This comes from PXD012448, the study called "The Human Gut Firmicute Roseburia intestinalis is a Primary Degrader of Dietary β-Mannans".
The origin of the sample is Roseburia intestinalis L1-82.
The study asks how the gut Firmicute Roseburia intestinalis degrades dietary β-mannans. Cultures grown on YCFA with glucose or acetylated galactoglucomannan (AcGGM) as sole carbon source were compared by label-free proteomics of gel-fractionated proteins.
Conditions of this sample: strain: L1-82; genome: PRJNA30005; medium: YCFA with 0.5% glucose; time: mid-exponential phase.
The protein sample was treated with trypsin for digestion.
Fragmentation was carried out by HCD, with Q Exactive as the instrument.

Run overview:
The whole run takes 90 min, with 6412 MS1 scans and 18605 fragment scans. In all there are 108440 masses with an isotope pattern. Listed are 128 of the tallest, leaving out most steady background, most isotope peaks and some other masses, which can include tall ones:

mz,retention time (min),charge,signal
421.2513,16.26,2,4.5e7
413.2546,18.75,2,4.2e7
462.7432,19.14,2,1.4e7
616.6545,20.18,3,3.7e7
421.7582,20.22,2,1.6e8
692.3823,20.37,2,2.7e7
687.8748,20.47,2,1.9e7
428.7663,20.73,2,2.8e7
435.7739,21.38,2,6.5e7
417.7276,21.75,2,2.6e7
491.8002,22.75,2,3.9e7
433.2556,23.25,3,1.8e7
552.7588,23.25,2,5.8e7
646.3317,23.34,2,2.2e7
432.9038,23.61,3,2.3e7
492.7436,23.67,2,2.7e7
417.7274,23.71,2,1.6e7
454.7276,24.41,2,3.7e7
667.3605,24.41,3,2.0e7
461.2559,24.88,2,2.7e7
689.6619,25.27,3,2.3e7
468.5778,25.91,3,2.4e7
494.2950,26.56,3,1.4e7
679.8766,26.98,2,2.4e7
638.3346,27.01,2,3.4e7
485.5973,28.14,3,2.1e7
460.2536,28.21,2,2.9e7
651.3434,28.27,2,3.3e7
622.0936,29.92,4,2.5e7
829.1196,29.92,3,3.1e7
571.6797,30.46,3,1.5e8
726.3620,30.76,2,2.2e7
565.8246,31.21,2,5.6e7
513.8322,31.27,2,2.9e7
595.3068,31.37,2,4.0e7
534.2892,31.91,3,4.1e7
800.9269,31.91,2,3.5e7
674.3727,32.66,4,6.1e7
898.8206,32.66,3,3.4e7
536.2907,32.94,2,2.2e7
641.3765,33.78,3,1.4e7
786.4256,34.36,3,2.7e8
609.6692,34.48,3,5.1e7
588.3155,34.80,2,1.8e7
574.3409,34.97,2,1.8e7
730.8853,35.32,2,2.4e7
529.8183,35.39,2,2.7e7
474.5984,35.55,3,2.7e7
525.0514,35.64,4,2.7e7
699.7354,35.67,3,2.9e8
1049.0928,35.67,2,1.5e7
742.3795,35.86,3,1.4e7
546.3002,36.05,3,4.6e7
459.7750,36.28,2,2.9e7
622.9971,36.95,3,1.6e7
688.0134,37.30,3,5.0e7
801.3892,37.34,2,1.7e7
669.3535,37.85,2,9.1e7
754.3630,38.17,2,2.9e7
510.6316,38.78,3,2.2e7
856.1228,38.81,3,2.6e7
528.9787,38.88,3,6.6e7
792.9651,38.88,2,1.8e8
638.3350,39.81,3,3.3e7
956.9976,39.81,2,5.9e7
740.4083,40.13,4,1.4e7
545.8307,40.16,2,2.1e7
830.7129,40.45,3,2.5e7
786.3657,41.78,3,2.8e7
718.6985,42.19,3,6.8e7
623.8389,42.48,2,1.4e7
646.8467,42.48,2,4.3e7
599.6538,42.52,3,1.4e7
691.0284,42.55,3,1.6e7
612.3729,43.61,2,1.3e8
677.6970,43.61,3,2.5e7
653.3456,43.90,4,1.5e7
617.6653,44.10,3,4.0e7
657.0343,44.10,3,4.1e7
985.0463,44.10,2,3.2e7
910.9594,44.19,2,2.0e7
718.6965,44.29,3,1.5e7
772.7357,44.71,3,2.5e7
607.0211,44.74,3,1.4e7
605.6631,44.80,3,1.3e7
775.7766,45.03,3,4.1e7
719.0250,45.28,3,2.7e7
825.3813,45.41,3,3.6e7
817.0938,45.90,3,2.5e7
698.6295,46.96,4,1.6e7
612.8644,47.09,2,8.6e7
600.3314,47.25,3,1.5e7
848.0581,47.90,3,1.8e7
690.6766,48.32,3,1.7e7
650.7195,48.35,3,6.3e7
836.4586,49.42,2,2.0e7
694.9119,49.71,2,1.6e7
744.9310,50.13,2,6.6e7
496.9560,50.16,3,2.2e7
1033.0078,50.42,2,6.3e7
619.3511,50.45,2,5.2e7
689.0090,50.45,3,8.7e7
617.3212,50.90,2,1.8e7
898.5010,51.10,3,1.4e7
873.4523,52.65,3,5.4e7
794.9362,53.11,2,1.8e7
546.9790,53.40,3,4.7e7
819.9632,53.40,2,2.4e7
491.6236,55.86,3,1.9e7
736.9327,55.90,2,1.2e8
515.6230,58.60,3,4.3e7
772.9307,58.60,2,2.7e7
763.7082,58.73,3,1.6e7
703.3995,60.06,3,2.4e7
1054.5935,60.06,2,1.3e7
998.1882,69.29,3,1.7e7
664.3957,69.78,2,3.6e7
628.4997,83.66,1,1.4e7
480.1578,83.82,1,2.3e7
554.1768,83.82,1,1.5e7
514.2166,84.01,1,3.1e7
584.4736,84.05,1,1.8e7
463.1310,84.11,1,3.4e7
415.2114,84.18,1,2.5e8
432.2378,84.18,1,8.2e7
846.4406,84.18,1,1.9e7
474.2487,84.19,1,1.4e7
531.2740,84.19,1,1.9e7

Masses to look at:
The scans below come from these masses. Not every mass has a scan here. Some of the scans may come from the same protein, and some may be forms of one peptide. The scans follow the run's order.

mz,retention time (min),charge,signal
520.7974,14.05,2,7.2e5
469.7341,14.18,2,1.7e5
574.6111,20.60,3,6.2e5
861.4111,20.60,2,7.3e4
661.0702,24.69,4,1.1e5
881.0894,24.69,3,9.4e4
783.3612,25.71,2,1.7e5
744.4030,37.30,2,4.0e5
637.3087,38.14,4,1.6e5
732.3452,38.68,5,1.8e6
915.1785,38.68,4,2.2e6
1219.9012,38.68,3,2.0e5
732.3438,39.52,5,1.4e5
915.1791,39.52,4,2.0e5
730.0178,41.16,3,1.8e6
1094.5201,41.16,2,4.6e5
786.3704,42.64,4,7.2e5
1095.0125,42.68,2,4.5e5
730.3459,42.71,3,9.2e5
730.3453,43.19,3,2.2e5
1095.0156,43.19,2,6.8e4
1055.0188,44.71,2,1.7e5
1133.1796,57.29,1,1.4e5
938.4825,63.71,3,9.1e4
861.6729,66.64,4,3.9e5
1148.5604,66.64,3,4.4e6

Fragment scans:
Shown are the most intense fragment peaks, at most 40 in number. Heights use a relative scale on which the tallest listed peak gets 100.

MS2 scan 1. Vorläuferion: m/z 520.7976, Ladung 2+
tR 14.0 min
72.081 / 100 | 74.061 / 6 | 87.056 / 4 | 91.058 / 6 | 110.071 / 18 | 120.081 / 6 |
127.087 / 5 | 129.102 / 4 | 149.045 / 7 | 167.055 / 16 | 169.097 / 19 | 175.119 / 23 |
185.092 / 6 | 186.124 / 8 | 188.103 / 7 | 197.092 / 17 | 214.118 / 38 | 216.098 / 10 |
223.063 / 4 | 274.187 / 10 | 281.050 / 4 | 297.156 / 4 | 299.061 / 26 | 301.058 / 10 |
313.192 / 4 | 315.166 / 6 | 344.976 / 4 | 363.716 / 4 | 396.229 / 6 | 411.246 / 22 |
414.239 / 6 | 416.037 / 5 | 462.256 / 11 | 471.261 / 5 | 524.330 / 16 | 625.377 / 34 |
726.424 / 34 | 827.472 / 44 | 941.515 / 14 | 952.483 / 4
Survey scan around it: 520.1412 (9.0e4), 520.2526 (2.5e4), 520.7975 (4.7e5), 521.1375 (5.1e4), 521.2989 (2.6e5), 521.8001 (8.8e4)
Fragment assignments: 72.08 [imm(V)]; 74.06 [imm(T)]; 87.06 [imm(N)]; 110.07 [imm(H)]; 175.12 [y1+]; 186.12 [a2+]; 188.10 [int. NT-CO]; 197.09 [b2-NH3+]; 214.12 [b2+]; 216.10 [int. NT]; 274.19 [y2+]; 297.16 [b3-H2O+]; 313.19 [y5++]; 315.17 [b3+]; 363.72 [y6++]; 411.25 [y3+]; 414.24 [y7++]; 462.26 [y8-H2O++]; 471.26 [y8++]; 524.33 [y4+]; 625.38 [y5+]; 726.42 [y6+]; 827.47 [y7+]; 941.52 [y8+]
Call: VNTTTLHVR (confidence 99%)
From: Gamma-DL-glutamyl hydrolase (pgdS, C7G5B1)

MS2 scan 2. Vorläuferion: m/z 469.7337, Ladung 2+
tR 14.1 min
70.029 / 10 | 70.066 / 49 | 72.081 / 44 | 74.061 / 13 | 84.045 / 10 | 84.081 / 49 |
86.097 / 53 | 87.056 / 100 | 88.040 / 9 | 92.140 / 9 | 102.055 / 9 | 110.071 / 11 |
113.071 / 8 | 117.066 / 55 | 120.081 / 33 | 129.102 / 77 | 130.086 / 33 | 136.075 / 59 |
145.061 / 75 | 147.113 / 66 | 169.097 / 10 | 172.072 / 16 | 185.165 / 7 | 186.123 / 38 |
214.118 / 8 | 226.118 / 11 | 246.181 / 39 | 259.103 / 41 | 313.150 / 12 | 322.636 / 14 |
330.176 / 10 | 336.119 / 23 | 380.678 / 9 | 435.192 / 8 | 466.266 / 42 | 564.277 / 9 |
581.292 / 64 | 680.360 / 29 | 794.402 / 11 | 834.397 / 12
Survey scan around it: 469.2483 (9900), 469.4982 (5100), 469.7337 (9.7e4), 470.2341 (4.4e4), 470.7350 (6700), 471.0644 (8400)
Fragment assignments: 72.08 [imm(V)]; 84.08 [imm(K-NH3)]; 87.06 [imm(N)]; 88.04 [imm(D)]; 117.07 [a2+]; 129.10 [y1-H2O+]; 130.09 [y1-NH3+]; 136.08 [imm(Y)]; 145.06 [b2+]; 147.11 [y1+]; 172.07 [int. GN]; 186.12 [int. NV-CO]; 214.12 [int. NV]; 246.18 [y2+]; 259.10 [b3+]; 336.12 [int. DGY]; 466.27 [y4+]; 581.29 [y5+]; 680.36 [y6+]; 794.40 [y7+]; 834.40 [y8-NH3+]
Call: SGNVDGYVK (confidence 99%)
From: Gamma-DL-glutamyl hydrolase (pgdS, C7G5B1)

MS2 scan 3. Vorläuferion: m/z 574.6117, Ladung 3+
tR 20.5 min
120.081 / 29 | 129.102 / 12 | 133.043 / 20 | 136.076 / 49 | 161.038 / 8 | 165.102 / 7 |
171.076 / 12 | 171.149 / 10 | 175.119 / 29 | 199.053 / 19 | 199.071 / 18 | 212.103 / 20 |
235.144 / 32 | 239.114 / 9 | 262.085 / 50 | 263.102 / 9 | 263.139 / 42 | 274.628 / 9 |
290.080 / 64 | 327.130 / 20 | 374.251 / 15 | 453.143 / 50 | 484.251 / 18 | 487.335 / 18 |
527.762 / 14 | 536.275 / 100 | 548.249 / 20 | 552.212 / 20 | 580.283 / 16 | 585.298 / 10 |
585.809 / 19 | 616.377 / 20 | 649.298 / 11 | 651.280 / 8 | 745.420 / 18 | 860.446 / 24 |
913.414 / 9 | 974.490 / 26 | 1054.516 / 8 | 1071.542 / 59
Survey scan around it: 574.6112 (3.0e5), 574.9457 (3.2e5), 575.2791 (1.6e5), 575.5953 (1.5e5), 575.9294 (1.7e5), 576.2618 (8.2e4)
Fragment assignments: 133.04 [a1+]; 136.08 [imm(Y)]; 175.12 [y1+]; 212.10 [int. PN]; 235.14 [int. YV-CO]; 262.09 [a2+]; 263.14 [int. YV]; 290.08 [b2+]; 327.13 [int. PND]; 374.25 [y3+]; 453.14 [b3+]; 487.34 [y4+]; 527.76 [y9-NH3++]; 536.28 [y9++]; 552.21 [b4+]; 585.81 [y10++]; 616.38 [y5+]; 651.28 [b5+]; 745.42 [y6+]; 860.45 [y7+]; 974.49 [y8+]; 1054.52 [y9-NH3+]; 1071.54 [y9+]
Call: C[Carbamidomethyl]EYVVPNDEELAKR (confidence 99%)
From: Gamma-DL-glutamyl hydrolase (pgdS, C7G5B1)
Probable co-eluting peptide: THNAGVFDAYTPEM[Oxidation]R (3+), giving 239.11 [b2+]; 548.25 [y4+]; 580.28 [b6+]; 649.30 [y5+]; 913.41 [b9+]

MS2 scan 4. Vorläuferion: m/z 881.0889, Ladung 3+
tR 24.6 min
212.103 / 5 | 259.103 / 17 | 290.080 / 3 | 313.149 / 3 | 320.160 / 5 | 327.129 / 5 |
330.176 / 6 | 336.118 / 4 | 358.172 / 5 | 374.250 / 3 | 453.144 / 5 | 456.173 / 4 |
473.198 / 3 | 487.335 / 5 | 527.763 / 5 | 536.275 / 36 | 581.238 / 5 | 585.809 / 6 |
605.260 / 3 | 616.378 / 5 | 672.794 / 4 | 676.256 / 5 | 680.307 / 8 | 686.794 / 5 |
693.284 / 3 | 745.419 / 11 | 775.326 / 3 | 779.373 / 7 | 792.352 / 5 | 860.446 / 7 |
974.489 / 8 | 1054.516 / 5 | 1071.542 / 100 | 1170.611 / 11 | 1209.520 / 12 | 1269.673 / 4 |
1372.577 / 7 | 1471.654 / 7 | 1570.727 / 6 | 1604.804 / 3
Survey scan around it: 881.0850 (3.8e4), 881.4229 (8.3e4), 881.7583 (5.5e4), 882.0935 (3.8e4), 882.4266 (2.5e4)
Against scan 3, this peptide measures about 919.43 Da heavier. Recurring here: scan 3's y4+, y5+, y6+, y7+, y8+, y9+, y9++ and y10++. Moved by the same mass: scan 3's b2+ to 1209.52 (b11+ here), b3+ to 1372.58 (b12+ here), b4+ to 1471.65 (b13+ here), b5+ to 1570.73 (b14+ here).
Fragment assignments: 212.10 [int. PN]; 259.10 [b3+]; 290.08 [int. C[Carbamidomethyl]E]; 320.16 [int. GYV]; 327.13 [int. PND]; 330.18 [a4+]; 336.12 [int. DGY]; 358.17 [b4+]; 374.25 [y3+]; 453.14 [int. C[Carbamidomethyl]EY]; 456.17 [b5-NH3+]; 473.20 [b5+]; 487.34 [y4+]; 527.76 [y9-NH3++]; 536.28 [y9++]; 581.24 [int. KC[Carbamidomethyl]EY]; 585.81 [y10++]; 605.26 [b11++]; 616.38 [y5+]; 676.26 [b7-NH3+]; 686.79 [b12++]; 693.28 [b7+]; 745.42 [y6+]; 775.33 [b8-NH3+]; 792.35 [b8+]; 860.45 [y7+]; 974.49 [y8+]; 1054.52 [y9-NH3+]; 1071.54 [y9+]; 1170.61 [y10+]; 1209.52 [b11+]; 1269.67 [y11+]; 1372.58 [b12+]; 1471.65 [b13+]; 1570.73 [b14+]
Call: SGNVDGYVKC[Carbamidomethyl]EYVVPNDEELAKR (confidence 99%)
From: Gamma-DL-glutamyl hydrolase (pgdS, C7G5B1)

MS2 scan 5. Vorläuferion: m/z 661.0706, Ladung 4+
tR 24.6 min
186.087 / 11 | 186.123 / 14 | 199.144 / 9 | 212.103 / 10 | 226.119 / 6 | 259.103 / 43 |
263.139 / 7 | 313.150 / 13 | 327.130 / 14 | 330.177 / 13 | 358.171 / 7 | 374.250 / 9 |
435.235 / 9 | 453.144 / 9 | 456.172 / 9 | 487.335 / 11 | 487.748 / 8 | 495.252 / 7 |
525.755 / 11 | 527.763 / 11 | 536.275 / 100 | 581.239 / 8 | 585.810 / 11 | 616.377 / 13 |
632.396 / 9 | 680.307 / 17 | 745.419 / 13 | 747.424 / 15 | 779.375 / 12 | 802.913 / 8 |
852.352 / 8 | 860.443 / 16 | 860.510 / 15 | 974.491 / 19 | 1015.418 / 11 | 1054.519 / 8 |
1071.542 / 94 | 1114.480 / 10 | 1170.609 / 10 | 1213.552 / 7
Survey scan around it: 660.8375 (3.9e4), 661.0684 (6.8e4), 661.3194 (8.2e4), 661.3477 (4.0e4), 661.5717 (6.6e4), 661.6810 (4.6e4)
Same neutral mass as scan 4, in a different charge state and at about the same time. Shared peaks include scan 4's y5+, y6+, y7+, y8+, y9+, y9++, y10+ and y10++.
Fragment assignments: 199.14 [int. VV]; 212.10 [int. PN]; 259.10 [b3+]; 263.14 [int. YV]; 327.13 [int. PND]; 330.18 [a4+]; 358.17 [b4+]; 374.25 [y3+]; 453.14 [int. C[Carbamidomethyl]EY]; 456.17 [b5-NH3+]; 487.34 [y4+]; 487.75 [y8++]; 527.76 [y9-NH3++]; 536.28 [y9++]; 581.24 [int. KC[Carbamidomethyl]EY]; 585.81 [y10++]; 616.38 [y5+]; 745.42 [y6+]; 860.44 [y7+]; 974.49 [y8+]; 1054.52 [y9-NH3+]; 1071.54 [y9+]; 1170.61 [y10+]
Call: SGNVDGYVKC[Carbamidomethyl]EYVVPNDEELAKR (confidence 90%)
From: Gamma-DL-glutamyl hydrolase (pgdS, C7G5B1)

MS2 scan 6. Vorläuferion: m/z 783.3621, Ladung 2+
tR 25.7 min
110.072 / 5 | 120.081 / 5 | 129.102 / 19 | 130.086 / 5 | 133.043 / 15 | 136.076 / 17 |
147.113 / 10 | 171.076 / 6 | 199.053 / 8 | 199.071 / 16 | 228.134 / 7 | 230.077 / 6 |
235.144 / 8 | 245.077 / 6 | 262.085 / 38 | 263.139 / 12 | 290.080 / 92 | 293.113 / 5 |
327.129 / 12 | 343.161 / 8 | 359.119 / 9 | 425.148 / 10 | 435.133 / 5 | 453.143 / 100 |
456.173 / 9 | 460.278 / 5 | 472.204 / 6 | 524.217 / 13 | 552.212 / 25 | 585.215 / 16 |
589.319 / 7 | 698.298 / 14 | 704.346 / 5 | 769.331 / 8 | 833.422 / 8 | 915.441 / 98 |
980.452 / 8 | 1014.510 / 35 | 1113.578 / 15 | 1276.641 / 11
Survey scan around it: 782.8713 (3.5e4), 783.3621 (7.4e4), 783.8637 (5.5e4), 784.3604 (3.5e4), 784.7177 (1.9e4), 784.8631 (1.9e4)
Relative to scan 3, the neutral mass is about 156.10 Da lighter. The peaks in common include scan 3's b2+, b3+ and b4+. Shifted by that mass: that scan's y5+ to 460.28 (y4+ here), y6+ to 589.32 (y5+ here), y7+ to 704.35 (y6+ here), y9+ to 915.44 (y8+ here).
Fragment assignments: 129.10 [y1-H2O+]; 130.09 [y1-NH3+]; 133.04 [a1+]; 136.08 [imm(Y)]; 147.11 [y1+]; 230.08 [int. ND]; 235.14 [int. YV-CO]; 245.08 [int. DE]; 262.09 [a2+]; 263.14 [int. YV]; 290.08 [b2+]; 293.11 [int. EY]; 327.13 [int. PND]; 359.12 [int. NDE]; 425.15 [a3+]; 435.13 [b3-H2O+]; 453.14 [b3+]; 456.17 [int. PNDE]; 460.28 [y4+]; 524.22 [a4+]; 552.21 [b4+]; 585.22 [int. PNDEE]; 589.32 [y5+]; 698.30 [int. PNDEEL]; 704.35 [y6+]; 915.44 [y8+]; 1014.51 [y9+]; 1113.58 [y10+]; 1276.64 [y11+]
Call: C[Carbamidomethyl]EYVVPNDEELAK (confidence 99%)
From: Gamma-DL-glutamyl hydrolase (pgdS, C7G5B1)

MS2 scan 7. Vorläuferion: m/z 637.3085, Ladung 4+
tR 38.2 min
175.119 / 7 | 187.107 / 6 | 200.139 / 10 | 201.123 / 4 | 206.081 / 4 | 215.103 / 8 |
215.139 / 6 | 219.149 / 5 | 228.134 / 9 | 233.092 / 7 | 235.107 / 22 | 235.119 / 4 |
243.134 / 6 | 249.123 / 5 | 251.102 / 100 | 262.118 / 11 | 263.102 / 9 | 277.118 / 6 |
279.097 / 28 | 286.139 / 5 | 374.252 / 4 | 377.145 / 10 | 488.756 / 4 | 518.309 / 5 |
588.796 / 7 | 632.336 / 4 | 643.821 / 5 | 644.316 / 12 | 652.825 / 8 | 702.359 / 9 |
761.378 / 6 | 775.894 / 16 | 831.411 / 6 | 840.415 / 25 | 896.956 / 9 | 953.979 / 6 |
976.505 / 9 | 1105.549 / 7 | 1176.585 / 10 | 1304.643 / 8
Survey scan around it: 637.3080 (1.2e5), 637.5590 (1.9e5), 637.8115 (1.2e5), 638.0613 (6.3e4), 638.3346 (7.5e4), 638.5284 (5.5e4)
Fragment assignments: 175.12 [y1+]; 187.11 [int. VD-CO]; 200.14 [int. KA]; 215.10 [int. VD]; 215.14 [int. IE-CO]; 228.13 [int. NI]; 235.11 [int. DF-CO]; 243.13 [int. IE]; 249.12 [int. EF-CO]; 251.10 [a2+]; 262.12 [int. FN]; 263.10 [int. DF]; 277.12 [int. EF]; 279.10 [b2+]; 374.25 [y3+]; 377.15 [int. DFN]; 488.76 [y8++]; 588.80 [y10++]; 632.34 [y5+]; 643.82 [y11-H2O++]; 644.32 [y11-NH3++]; 652.83 [y11++]; 702.36 [y12++]; 761.38 [y6+]; 775.89 [y13++]; 831.41 [y14-H2O++]; 840.42 [y14++]; 896.96 [y15++]; 953.98 [y16++]; 976.51 [y8+]; 1105.55 [y9+]; 1176.59 [y10+]; 1304.64 [y11+]
Call: DYVDFNIEFVQAESKEEEKAR (confidence 99%)
From: Gamma-DL-glutamyl hydrolase (pgdS, C7G5B1)

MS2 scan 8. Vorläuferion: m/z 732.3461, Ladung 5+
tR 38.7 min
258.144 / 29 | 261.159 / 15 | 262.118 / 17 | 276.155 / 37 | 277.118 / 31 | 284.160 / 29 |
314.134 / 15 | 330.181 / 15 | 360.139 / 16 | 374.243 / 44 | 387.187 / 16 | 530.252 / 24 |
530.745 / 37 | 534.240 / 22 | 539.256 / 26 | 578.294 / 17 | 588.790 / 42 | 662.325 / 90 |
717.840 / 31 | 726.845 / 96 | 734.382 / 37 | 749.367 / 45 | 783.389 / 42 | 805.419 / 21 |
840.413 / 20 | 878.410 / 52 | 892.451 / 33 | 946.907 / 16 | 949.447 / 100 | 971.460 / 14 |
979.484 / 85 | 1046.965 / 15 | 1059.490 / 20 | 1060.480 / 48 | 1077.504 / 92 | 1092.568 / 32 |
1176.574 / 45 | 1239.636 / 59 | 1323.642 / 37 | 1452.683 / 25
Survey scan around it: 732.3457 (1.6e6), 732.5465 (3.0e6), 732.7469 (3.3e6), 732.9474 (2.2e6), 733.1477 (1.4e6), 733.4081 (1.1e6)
Fragment assignments: 258.14 [y2-H2O+]; 262.12 [int. FN]; 276.16 [y2+]; 277.12 [int. EF]; 284.16 [b3-H2O+]; 360.14 [int. TEE]; 387.19 [y3-H2O+]; 530.25 [y9-H2O++]; 530.75 [y9-NH3++]; 534.24 [y4+]; 539.26 [y9++]; 588.79 [y10++]; 717.84 [y12-H2O++]; 726.85 [y12++]; 749.37 [y6+]; 783.39 [y13++]; 840.41 [y14++]; 878.41 [y7+]; 949.45 [y8+]; 971.46 [y16++]; 1046.97 [b18++]; 1059.49 [y9-H2O+]; 1060.48 [y9-NH3+]; 1077.50 [y9+]; 1176.57 [y10+]; 1323.64 [y11+]; 1452.68 [y12+]
Call: VTTEEGDGWVHKDYVDFNIEFVQAESKEEEK (confidence 90%)
From: Gamma-DL-glutamyl hydrolase (pgdS, C7G5B1)

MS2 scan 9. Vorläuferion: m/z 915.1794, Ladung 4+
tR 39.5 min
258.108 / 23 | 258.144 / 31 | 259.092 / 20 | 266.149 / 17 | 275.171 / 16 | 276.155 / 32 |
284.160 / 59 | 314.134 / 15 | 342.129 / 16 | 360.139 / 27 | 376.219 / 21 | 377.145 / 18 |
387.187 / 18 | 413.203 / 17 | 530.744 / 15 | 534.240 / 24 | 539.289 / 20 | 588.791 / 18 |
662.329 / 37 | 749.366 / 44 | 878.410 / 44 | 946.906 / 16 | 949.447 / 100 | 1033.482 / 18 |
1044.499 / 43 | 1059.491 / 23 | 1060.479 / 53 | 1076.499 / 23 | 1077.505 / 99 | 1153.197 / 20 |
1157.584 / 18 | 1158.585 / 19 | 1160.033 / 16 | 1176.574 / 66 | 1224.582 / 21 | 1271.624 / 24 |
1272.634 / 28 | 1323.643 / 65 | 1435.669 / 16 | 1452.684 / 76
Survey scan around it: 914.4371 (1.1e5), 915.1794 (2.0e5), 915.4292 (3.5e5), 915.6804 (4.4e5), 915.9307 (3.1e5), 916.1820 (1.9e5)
The same neutral mass as scan 8, in a different charge state. Recurring here: scan 8's y6+, y7+, y8+, y9+, y10+, y10++, y11+ and y12+.
Fragment assignments: 258.14 [y2-H2O+]; 259.09 [int. EE]; 276.16 [y2+]; 284.16 [b3-H2O+]; 342.13 [int. TEE-H2O]; 360.14 [int. TEE]; 377.15 [int. DFN]; 387.19 [y3-H2O+]; 413.20 [b4-H2O+]; 530.74 [y9-NH3++]; 534.24 [y4+]; 588.79 [y10++]; 662.33 [y5+]; 749.37 [y6+]; 878.41 [y7+]; 949.45 [y8+]; 1033.48 [y26+++]; 1059.49 [y9-H2O+]; 1060.48 [y9-NH3+]; 1076.50 [y27+++]; 1077.51 [y9+]; 1153.20 [y29+++]; 1160.03 [y19++]; 1176.57 [y10+]; 1323.64 [y11+]; 1435.67 [y12-NH3+]; 1452.68 [y12+]
Call: VTTEEGDGWVHKDYVDFNIEFVQAESKEEEK (confidence 90%)
From: Gamma-DL-glutamyl hydrolase (pgdS, C7G5B1)

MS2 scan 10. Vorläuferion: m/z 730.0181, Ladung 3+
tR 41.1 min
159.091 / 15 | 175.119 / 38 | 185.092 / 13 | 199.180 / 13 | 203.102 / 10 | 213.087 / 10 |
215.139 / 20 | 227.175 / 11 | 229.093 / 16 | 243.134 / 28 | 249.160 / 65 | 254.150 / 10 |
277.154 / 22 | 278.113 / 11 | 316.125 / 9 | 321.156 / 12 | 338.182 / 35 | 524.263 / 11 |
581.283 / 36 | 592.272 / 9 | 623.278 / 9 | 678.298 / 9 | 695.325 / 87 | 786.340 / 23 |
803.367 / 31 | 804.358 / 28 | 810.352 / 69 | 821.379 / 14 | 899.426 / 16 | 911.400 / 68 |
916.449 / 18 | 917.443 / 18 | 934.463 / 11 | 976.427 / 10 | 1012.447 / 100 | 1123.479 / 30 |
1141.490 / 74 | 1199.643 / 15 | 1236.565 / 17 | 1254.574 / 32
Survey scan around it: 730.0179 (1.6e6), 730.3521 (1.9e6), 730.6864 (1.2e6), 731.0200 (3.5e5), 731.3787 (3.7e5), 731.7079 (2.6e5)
Fragment assignments: 159.09 [imm(W)]; 175.12 [y1+]; 185.09 [int. TT-H2O]; 199.18 [int. IL-CO]; 203.10 [int. TT]; 215.14 [int. TI]; 227.18 [int. IL]; 229.09 [int. NN]; 243.13 [int. LE]; 249.16 [a2+]; 277.15 [b2+]; 278.11 [int. YN]; 316.13 [int. NNS]; 321.16 [y2-NH3+]; 338.18 [y2+]; 524.26 [y3+]; 581.28 [y4+]; 592.27 [b5+]; 678.30 [y5-NH3+]; 695.33 [y5+]; 803.37 [b8-H2O+]; 804.36 [b8-NH3+]; 810.35 [y6+]; 821.38 [b8+]; 899.43 [y16++]; 911.40 [y7+]; 916.45 [b9-H2O+]; 917.44 [b9-NH3+]; 934.46 [b9+]; 1012.45 [y8+]; 1123.48 [y9-H2O+]; 1141.49 [y9+]; 1236.57 [y10-H2O+]; 1254.57 [y10+]
Call: LYNNSAGTILETTDNGWYR (confidence 99%)
From: Gamma-DL-glutamyl hydrolase (pgdS, C7G5B1)

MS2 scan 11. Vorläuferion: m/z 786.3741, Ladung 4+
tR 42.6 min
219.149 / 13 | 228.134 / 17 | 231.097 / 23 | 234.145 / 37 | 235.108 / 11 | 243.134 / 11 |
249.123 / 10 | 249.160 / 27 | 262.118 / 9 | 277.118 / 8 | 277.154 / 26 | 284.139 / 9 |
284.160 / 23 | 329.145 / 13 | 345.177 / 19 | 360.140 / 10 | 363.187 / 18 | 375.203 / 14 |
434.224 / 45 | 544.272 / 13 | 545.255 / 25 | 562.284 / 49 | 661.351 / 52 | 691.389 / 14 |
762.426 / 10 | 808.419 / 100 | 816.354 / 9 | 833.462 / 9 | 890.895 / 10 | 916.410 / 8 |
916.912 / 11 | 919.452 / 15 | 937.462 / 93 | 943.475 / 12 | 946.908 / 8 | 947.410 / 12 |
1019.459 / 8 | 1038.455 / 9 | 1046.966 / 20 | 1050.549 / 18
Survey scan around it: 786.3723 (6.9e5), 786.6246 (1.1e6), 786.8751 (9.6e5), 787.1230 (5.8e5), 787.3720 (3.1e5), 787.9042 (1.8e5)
Against scan 9, this peptide measures about 515.22 Da lighter. Shifted by that mass: that scan's y6+ to 234.15 (y2+ here), y7+ to 363.19 (y3+ here), y8+ to 434.22 (y4+ here), y9+ to 562.28 (y5+ here), y10+ to 661.35 (y6+ here).
Fragment assignments: 228.13 [int. NI]; 231.10 [int. TE]; 234.15 [y2+]; 243.13 [int. IE]; 249.12 [int. EF-CO]; 262.12 [int. FN]; 277.12 [int. EF]; 284.16 [b3-H2O+]; 329.15 [int. QAE]; 345.18 [y3-H2O+]; 360.14 [int. TEE]; 363.19 [y3+]; 375.20 [int. FNI]; 434.22 [y4+]; 544.27 [y5-H2O+]; 545.26 [y5-NH3+]; 562.28 [y5+]; 661.35 [y6+]; 808.42 [y7+]; 916.41 [b16++]; 916.91 [b16++ M+1]; 919.45 [y8-H2O+]; 937.46 [y8+]; 1038.46 [b18-NH3++]; 1046.97 [b18++]; 1050.55 [y9+]
Call: VTTEEGDGWVHKDYVDFNIEFVQAESK (confidence 90%)
From: Gamma-DL-glutamyl hydrolase (pgdS, C7G5B1)

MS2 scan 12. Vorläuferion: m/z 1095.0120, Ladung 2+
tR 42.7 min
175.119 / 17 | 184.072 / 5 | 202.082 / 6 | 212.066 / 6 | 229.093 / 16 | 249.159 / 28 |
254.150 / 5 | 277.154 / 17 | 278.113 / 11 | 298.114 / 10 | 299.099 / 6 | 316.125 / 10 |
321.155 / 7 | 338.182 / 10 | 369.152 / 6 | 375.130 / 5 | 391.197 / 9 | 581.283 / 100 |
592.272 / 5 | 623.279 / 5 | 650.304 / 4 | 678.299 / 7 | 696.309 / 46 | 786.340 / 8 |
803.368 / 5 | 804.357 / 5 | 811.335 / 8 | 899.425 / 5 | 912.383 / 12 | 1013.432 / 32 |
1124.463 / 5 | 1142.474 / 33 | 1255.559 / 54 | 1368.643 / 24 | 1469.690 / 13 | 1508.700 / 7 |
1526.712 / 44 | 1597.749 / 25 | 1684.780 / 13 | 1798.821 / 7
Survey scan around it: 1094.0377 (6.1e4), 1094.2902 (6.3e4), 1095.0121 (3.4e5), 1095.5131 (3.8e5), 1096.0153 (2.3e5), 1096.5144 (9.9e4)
Relative to scan 10, this peptide measures about 0.98 Da heavier. Shared peaks include that scan's b2+, b5+, y1+, y2+ and y4+. Shifted by that mass: that scan's y5+ to 696.31, y6+ to 811.34, y7+ to 912.38, y8+ to 1013.43, y9+ to 1142.47.
Fragment assignments: 175.12 [y1+]; 184.07 [int. NS-H2O]; 202.08 [int. NS]; 229.09 [int. NN]; 249.16 [a2+]; 277.15 [b2+]; 278.11 [int. YN]; 298.11 [int. NNS-H2O]; 316.13 [int. NNS]; 321.16 [y2-NH3+]; 338.18 [y2+]; 391.20 [b3+]; 581.28 [y4+]; 592.27 [b5+]; 696.31 [y5+]; 803.37 [b8-H2O+]; 804.36 [b8-NH3+]; 811.34 [y6+]; 912.38 [y7+]; 1013.43 [y8+]; 1124.46 [y9-H2O+]; 1142.47 [y9+]; 1255.56 [y10+]; 1368.64 [y11+]; 1469.69 [y12+]; 1508.70 [y13-H2O+]; 1526.71 [y13+]; 1597.75 [y14+]; 1684.78 [y15+]; 1798.82 [y16+]
Call: LYNNSAGTILETTDN[Deamidated]GWYR (confidence 99%)
From: Gamma-DL-glutamyl hydrolase (pgdS, C7G5B1)

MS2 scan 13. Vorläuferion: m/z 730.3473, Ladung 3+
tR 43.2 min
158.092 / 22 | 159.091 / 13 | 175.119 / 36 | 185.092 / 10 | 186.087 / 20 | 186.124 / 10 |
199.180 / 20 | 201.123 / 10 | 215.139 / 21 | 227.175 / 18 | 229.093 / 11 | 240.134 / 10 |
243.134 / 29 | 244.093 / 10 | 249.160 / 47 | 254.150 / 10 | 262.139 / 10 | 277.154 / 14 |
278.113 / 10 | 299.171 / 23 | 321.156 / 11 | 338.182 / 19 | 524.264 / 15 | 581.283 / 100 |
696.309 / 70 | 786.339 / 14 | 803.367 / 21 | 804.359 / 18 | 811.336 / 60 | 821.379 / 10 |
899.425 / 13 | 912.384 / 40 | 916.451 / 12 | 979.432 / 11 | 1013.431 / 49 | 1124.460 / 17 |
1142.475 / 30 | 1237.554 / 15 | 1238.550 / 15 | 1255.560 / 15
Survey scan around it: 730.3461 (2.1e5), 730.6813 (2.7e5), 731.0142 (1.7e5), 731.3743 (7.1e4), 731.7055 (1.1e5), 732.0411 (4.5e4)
Same neutral mass as scan 12, in a different charge state. The peaks in common include that scan's y2+, y4+, y5+, y6+, y7+, y8+, y9+ and y10+.
Fragment assignments: 158.09 [y1-NH3+]; 159.09 [imm(W)]; 175.12 [y1+]; 199.18 [int. IL-CO]; 215.14 [int. TI]; 227.18 [int. IL]; 229.09 [int. NN]; 243.13 [int. LE]; 249.16 [a2+]; 277.15 [b2+]; 278.11 [int. YN]; 321.16 [y2-NH3+]; 338.18 [y2+]; 524.26 [y3+]; 581.28 [y4+]; 696.31 [y5+]; 803.37 [b8-H2O+]; 804.36 [b8-NH3+]; 811.34 [y6+]; 821.38 [b8+]; 912.38 [y7+]; 916.45 [b9-H2O+]; 1013.43 [y8+]; 1124.46 [y9-H2O+]; 1142.48 [y9+]; 1237.55 [y10-H2O+]; 1238.55 [y10-H2O+ M+1]; 1255.56 [y10+]
Call: LYNNSAGTILETTDN[Deamidated]GWYR (confidence 99%)
From: Gamma-DL-glutamyl hydrolase (pgdS, C7G5B1)

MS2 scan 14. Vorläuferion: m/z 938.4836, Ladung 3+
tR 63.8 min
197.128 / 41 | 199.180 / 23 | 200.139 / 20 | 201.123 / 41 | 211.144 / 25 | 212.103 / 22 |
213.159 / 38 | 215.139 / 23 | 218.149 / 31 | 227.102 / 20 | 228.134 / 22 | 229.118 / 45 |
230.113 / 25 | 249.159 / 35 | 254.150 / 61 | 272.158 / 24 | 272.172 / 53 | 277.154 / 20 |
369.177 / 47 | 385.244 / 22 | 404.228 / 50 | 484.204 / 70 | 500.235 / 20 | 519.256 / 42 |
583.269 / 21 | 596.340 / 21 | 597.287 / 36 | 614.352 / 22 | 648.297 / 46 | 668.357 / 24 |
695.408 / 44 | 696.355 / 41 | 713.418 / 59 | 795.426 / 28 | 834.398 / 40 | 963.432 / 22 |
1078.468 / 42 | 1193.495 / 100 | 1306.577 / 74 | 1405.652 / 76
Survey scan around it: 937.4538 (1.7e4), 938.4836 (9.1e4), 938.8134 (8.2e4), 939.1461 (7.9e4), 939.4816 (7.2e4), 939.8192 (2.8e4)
Fragment assignments: 197.13 [int. VP]; 200.14 [y2-H2O+]; 201.12 [y2-NH3+]; 212.10 [int. TQ-H2O]; 213.16 [int. LV]; 215.14 [int. LT]; 218.15 [y2+]; 228.13 [int. QV]; 229.12 [int. DL]; 230.11 [int. TQ]; 254.15 [b3-H2O+]; 272.16 [b3+]; 369.18 [int. PVGD]; 385.24 [b4+]; 404.23 [y3+]; 484.20 [int. PVGDD]; 519.26 [y4+]; 596.34 [b6-H2O+]; 597.29 [int. PVGDDL]; 614.35 [b6+]; 648.30 [y5+]; 695.41 [b7-H2O+]; 713.42 [b7+]; 834.40 [y7+]; 963.43 [y8+]; 1078.47 [y9+]; 1193.50 [y10+]; 1306.58 [y11+]; 1405.65 [y12+]
Call: ASILTQVPVGDDLVVIDDESVEDWAK (confidence 99%)
From: Gamma-DL-glutamyl hydrolase (pgdS, C7G5B1)

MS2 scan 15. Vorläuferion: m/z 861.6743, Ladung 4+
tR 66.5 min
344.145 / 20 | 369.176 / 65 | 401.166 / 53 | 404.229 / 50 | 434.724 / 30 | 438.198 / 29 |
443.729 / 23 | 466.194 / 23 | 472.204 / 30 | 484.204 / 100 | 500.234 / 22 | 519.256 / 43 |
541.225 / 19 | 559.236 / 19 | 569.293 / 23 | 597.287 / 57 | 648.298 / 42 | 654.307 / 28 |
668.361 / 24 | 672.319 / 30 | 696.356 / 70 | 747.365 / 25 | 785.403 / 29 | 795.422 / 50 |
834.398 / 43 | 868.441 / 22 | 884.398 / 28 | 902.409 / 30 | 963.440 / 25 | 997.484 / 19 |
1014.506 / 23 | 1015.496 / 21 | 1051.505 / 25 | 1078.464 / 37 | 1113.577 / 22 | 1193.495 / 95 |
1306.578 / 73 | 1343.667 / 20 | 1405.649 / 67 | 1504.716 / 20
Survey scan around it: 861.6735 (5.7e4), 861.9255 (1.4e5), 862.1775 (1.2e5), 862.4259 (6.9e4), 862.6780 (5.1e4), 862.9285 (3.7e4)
Against scan 14, the neutral mass is about 630.24 Da heavier. The peaks in common include scan 14's y4+, y5+, y7+, y8+, y9+, y10+, y11+ and y12+. Moved by the same mass: that scan's b3+ to 902.41 (b9+ here), b4+ to 1015.50 (b10+ here), b7+ to 1343.67 (b13+ here).
Fragment assignments: 344.15 [int. DDL]; 369.18 [int. PVGD]; 401.17 [int. PSTD]; 404.23 [y3+]; 472.20 [int. PSTDA]; 484.20 [int. PVGDD]; 519.26 [y4+]; 559.24 [int. PSTDAS]; 597.29 [int. PVGDDL]; 648.30 [y5+]; 747.37 [y6+]; 834.40 [y7+]; 884.40 [b9-H2O+]; 902.41 [b9+]; 963.44 [y8+]; 997.48 [b10-H2O+]; 1015.50 [b10+]; 1078.46 [y9+]; 1193.50 [y10+]; 1306.58 [y11+]; 1343.67 [b13+]; 1405.65 [y12+]; 1504.72 [y13+]
Call: TEPSTDASILTQVPVGDDLVVIDDESVEDWAK (confidence 90%)
From: Gamma-DL-glutamyl hydrolase (pgdS, C7G5B1)

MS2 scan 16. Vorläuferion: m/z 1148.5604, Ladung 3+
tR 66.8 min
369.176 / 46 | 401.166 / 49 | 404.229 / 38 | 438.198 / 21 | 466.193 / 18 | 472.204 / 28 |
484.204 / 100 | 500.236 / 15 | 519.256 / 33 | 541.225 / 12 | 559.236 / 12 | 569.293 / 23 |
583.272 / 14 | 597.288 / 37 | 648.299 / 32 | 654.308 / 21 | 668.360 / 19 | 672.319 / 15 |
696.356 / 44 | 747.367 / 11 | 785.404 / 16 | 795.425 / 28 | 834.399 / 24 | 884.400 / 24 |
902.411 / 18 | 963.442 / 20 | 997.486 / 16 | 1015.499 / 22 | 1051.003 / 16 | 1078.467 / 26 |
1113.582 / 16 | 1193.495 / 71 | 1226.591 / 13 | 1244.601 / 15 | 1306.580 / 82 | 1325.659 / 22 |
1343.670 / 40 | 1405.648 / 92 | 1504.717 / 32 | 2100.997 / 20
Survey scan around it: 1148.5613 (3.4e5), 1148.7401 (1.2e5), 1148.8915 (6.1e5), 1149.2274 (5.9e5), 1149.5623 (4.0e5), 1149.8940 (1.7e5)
The same neutral mass as scan 15, in a different charge state and at about the same time. Recurring here: scan 15's y6+, y7+, y8+, y9+, y10+, y11+, y12+ and y13+.
Fragment assignments: 369.18 [int. PVGD]; 401.17 [int. PSTD]; 404.23 [y3+]; 472.20 [int. PSTDA]; 484.20 [int. PVGDD]; 519.26 [y4+]; 559.24 [int. PSTDAS]; 597.29 [int. PVGDDL]; 648.30 [y5+]; 747.37 [y6+]; 834.40 [y7+]; 884.40 [b9-H2O+]; 902.41 [b9+]; 963.44 [y8+]; 997.49 [b10-H2O+]; 1015.50 [b10+]; 1051.00 [y19++]; 1078.47 [y9+]; 1193.50 [y10+]; 1226.59 [b12-H2O+]; 1244.60 [b12+]; 1306.58 [y11+]; 1325.66 [b13-H2O+]; 1343.67 [b13+]; 1405.65 [y12+]; 1504.72 [y13+]; 2101.00 [y19+]
Call: TEPSTDASILTQVPVGDDLVVIDDESVEDWAK (confidence 90%)
From: Gamma-DL-glutamyl hydrolase (pgdS, C7G5B1)

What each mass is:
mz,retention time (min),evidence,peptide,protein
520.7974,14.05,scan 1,VNTTTLHVR,pgdS
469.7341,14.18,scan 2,SGNVDGYVK,pgdS
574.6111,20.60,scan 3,C[Carbamidomethyl]EYVVPNDEELAKR,pgdS
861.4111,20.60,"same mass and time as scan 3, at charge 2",C[Carbamidomethyl]EYVVPNDEELAKR,pgdS
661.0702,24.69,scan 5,SGNVDGYVKC[Carbamidomethyl]EYVVPNDEELAKR,pgdS
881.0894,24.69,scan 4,SGNVDGYVKC[Carbamidomethyl]EYVVPNDEELAKR,pgdS
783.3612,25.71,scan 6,C[Carbamidomethyl]EYVVPNDEELAK,pgdS
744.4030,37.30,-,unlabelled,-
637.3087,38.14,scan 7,DYVDFNIEFVQAESKEEEKAR,pgdS
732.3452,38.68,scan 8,VTTEEGDGWVHKDYVDFNIEFVQAESKEEEK,pgdS
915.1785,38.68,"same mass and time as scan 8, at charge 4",VTTEEGDGWVHKDYVDFNIEFVQAESKEEEK,pgdS
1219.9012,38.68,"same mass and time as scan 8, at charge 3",VTTEEGDGWVHKDYVDFNIEFVQAESKEEEK,pgdS
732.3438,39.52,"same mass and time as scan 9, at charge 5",VTTEEGDGWVHKDYVDFNIEFVQAESKEEEK,pgdS
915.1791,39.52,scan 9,VTTEEGDGWVHKDYVDFNIEFVQAESKEEEK,pgdS
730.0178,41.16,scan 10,LYNNSAGTILETTDNGWYR,pgdS
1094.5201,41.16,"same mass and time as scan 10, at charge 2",LYNNSAGTILETTDNGWYR,pgdS
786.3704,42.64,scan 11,VTTEEGDGWVHKDYVDFNIEFVQAESK,pgdS
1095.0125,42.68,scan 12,LYNNSAGTILETTDN[Deamidated]GWYR,pgdS
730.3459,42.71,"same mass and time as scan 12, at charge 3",LYNNSAGTILETTDN[Deamidated]GWYR,pgdS
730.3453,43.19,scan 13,LYNNSAGTILETTDN[Deamidated]GWYR,pgdS
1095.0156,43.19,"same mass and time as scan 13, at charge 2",LYNNSAGTILETTDN[Deamidated]GWYR,pgdS
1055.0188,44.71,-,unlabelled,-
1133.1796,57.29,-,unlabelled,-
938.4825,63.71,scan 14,ASILTQVPVGDDLVVIDDESVEDWAK,pgdS
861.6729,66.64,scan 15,TEPSTDASILTQVPVGDDLVVIDDESVEDWAK,pgdS
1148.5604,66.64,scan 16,TEPSTDASILTQVPVGDDLVVIDDESVEDWAK,pgdS

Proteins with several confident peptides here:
- Scans 1, 2, 3, 4, 5, 6, 7, 8, 9, 10, 11, 12, 13, 14, 15 and 16: 11 peptides of Gamma-DL-glutamyl hydrolase (pgdS, C7G5B1). These scans cover residues 118-136, 139-161 and 169-242 of its 398 residues.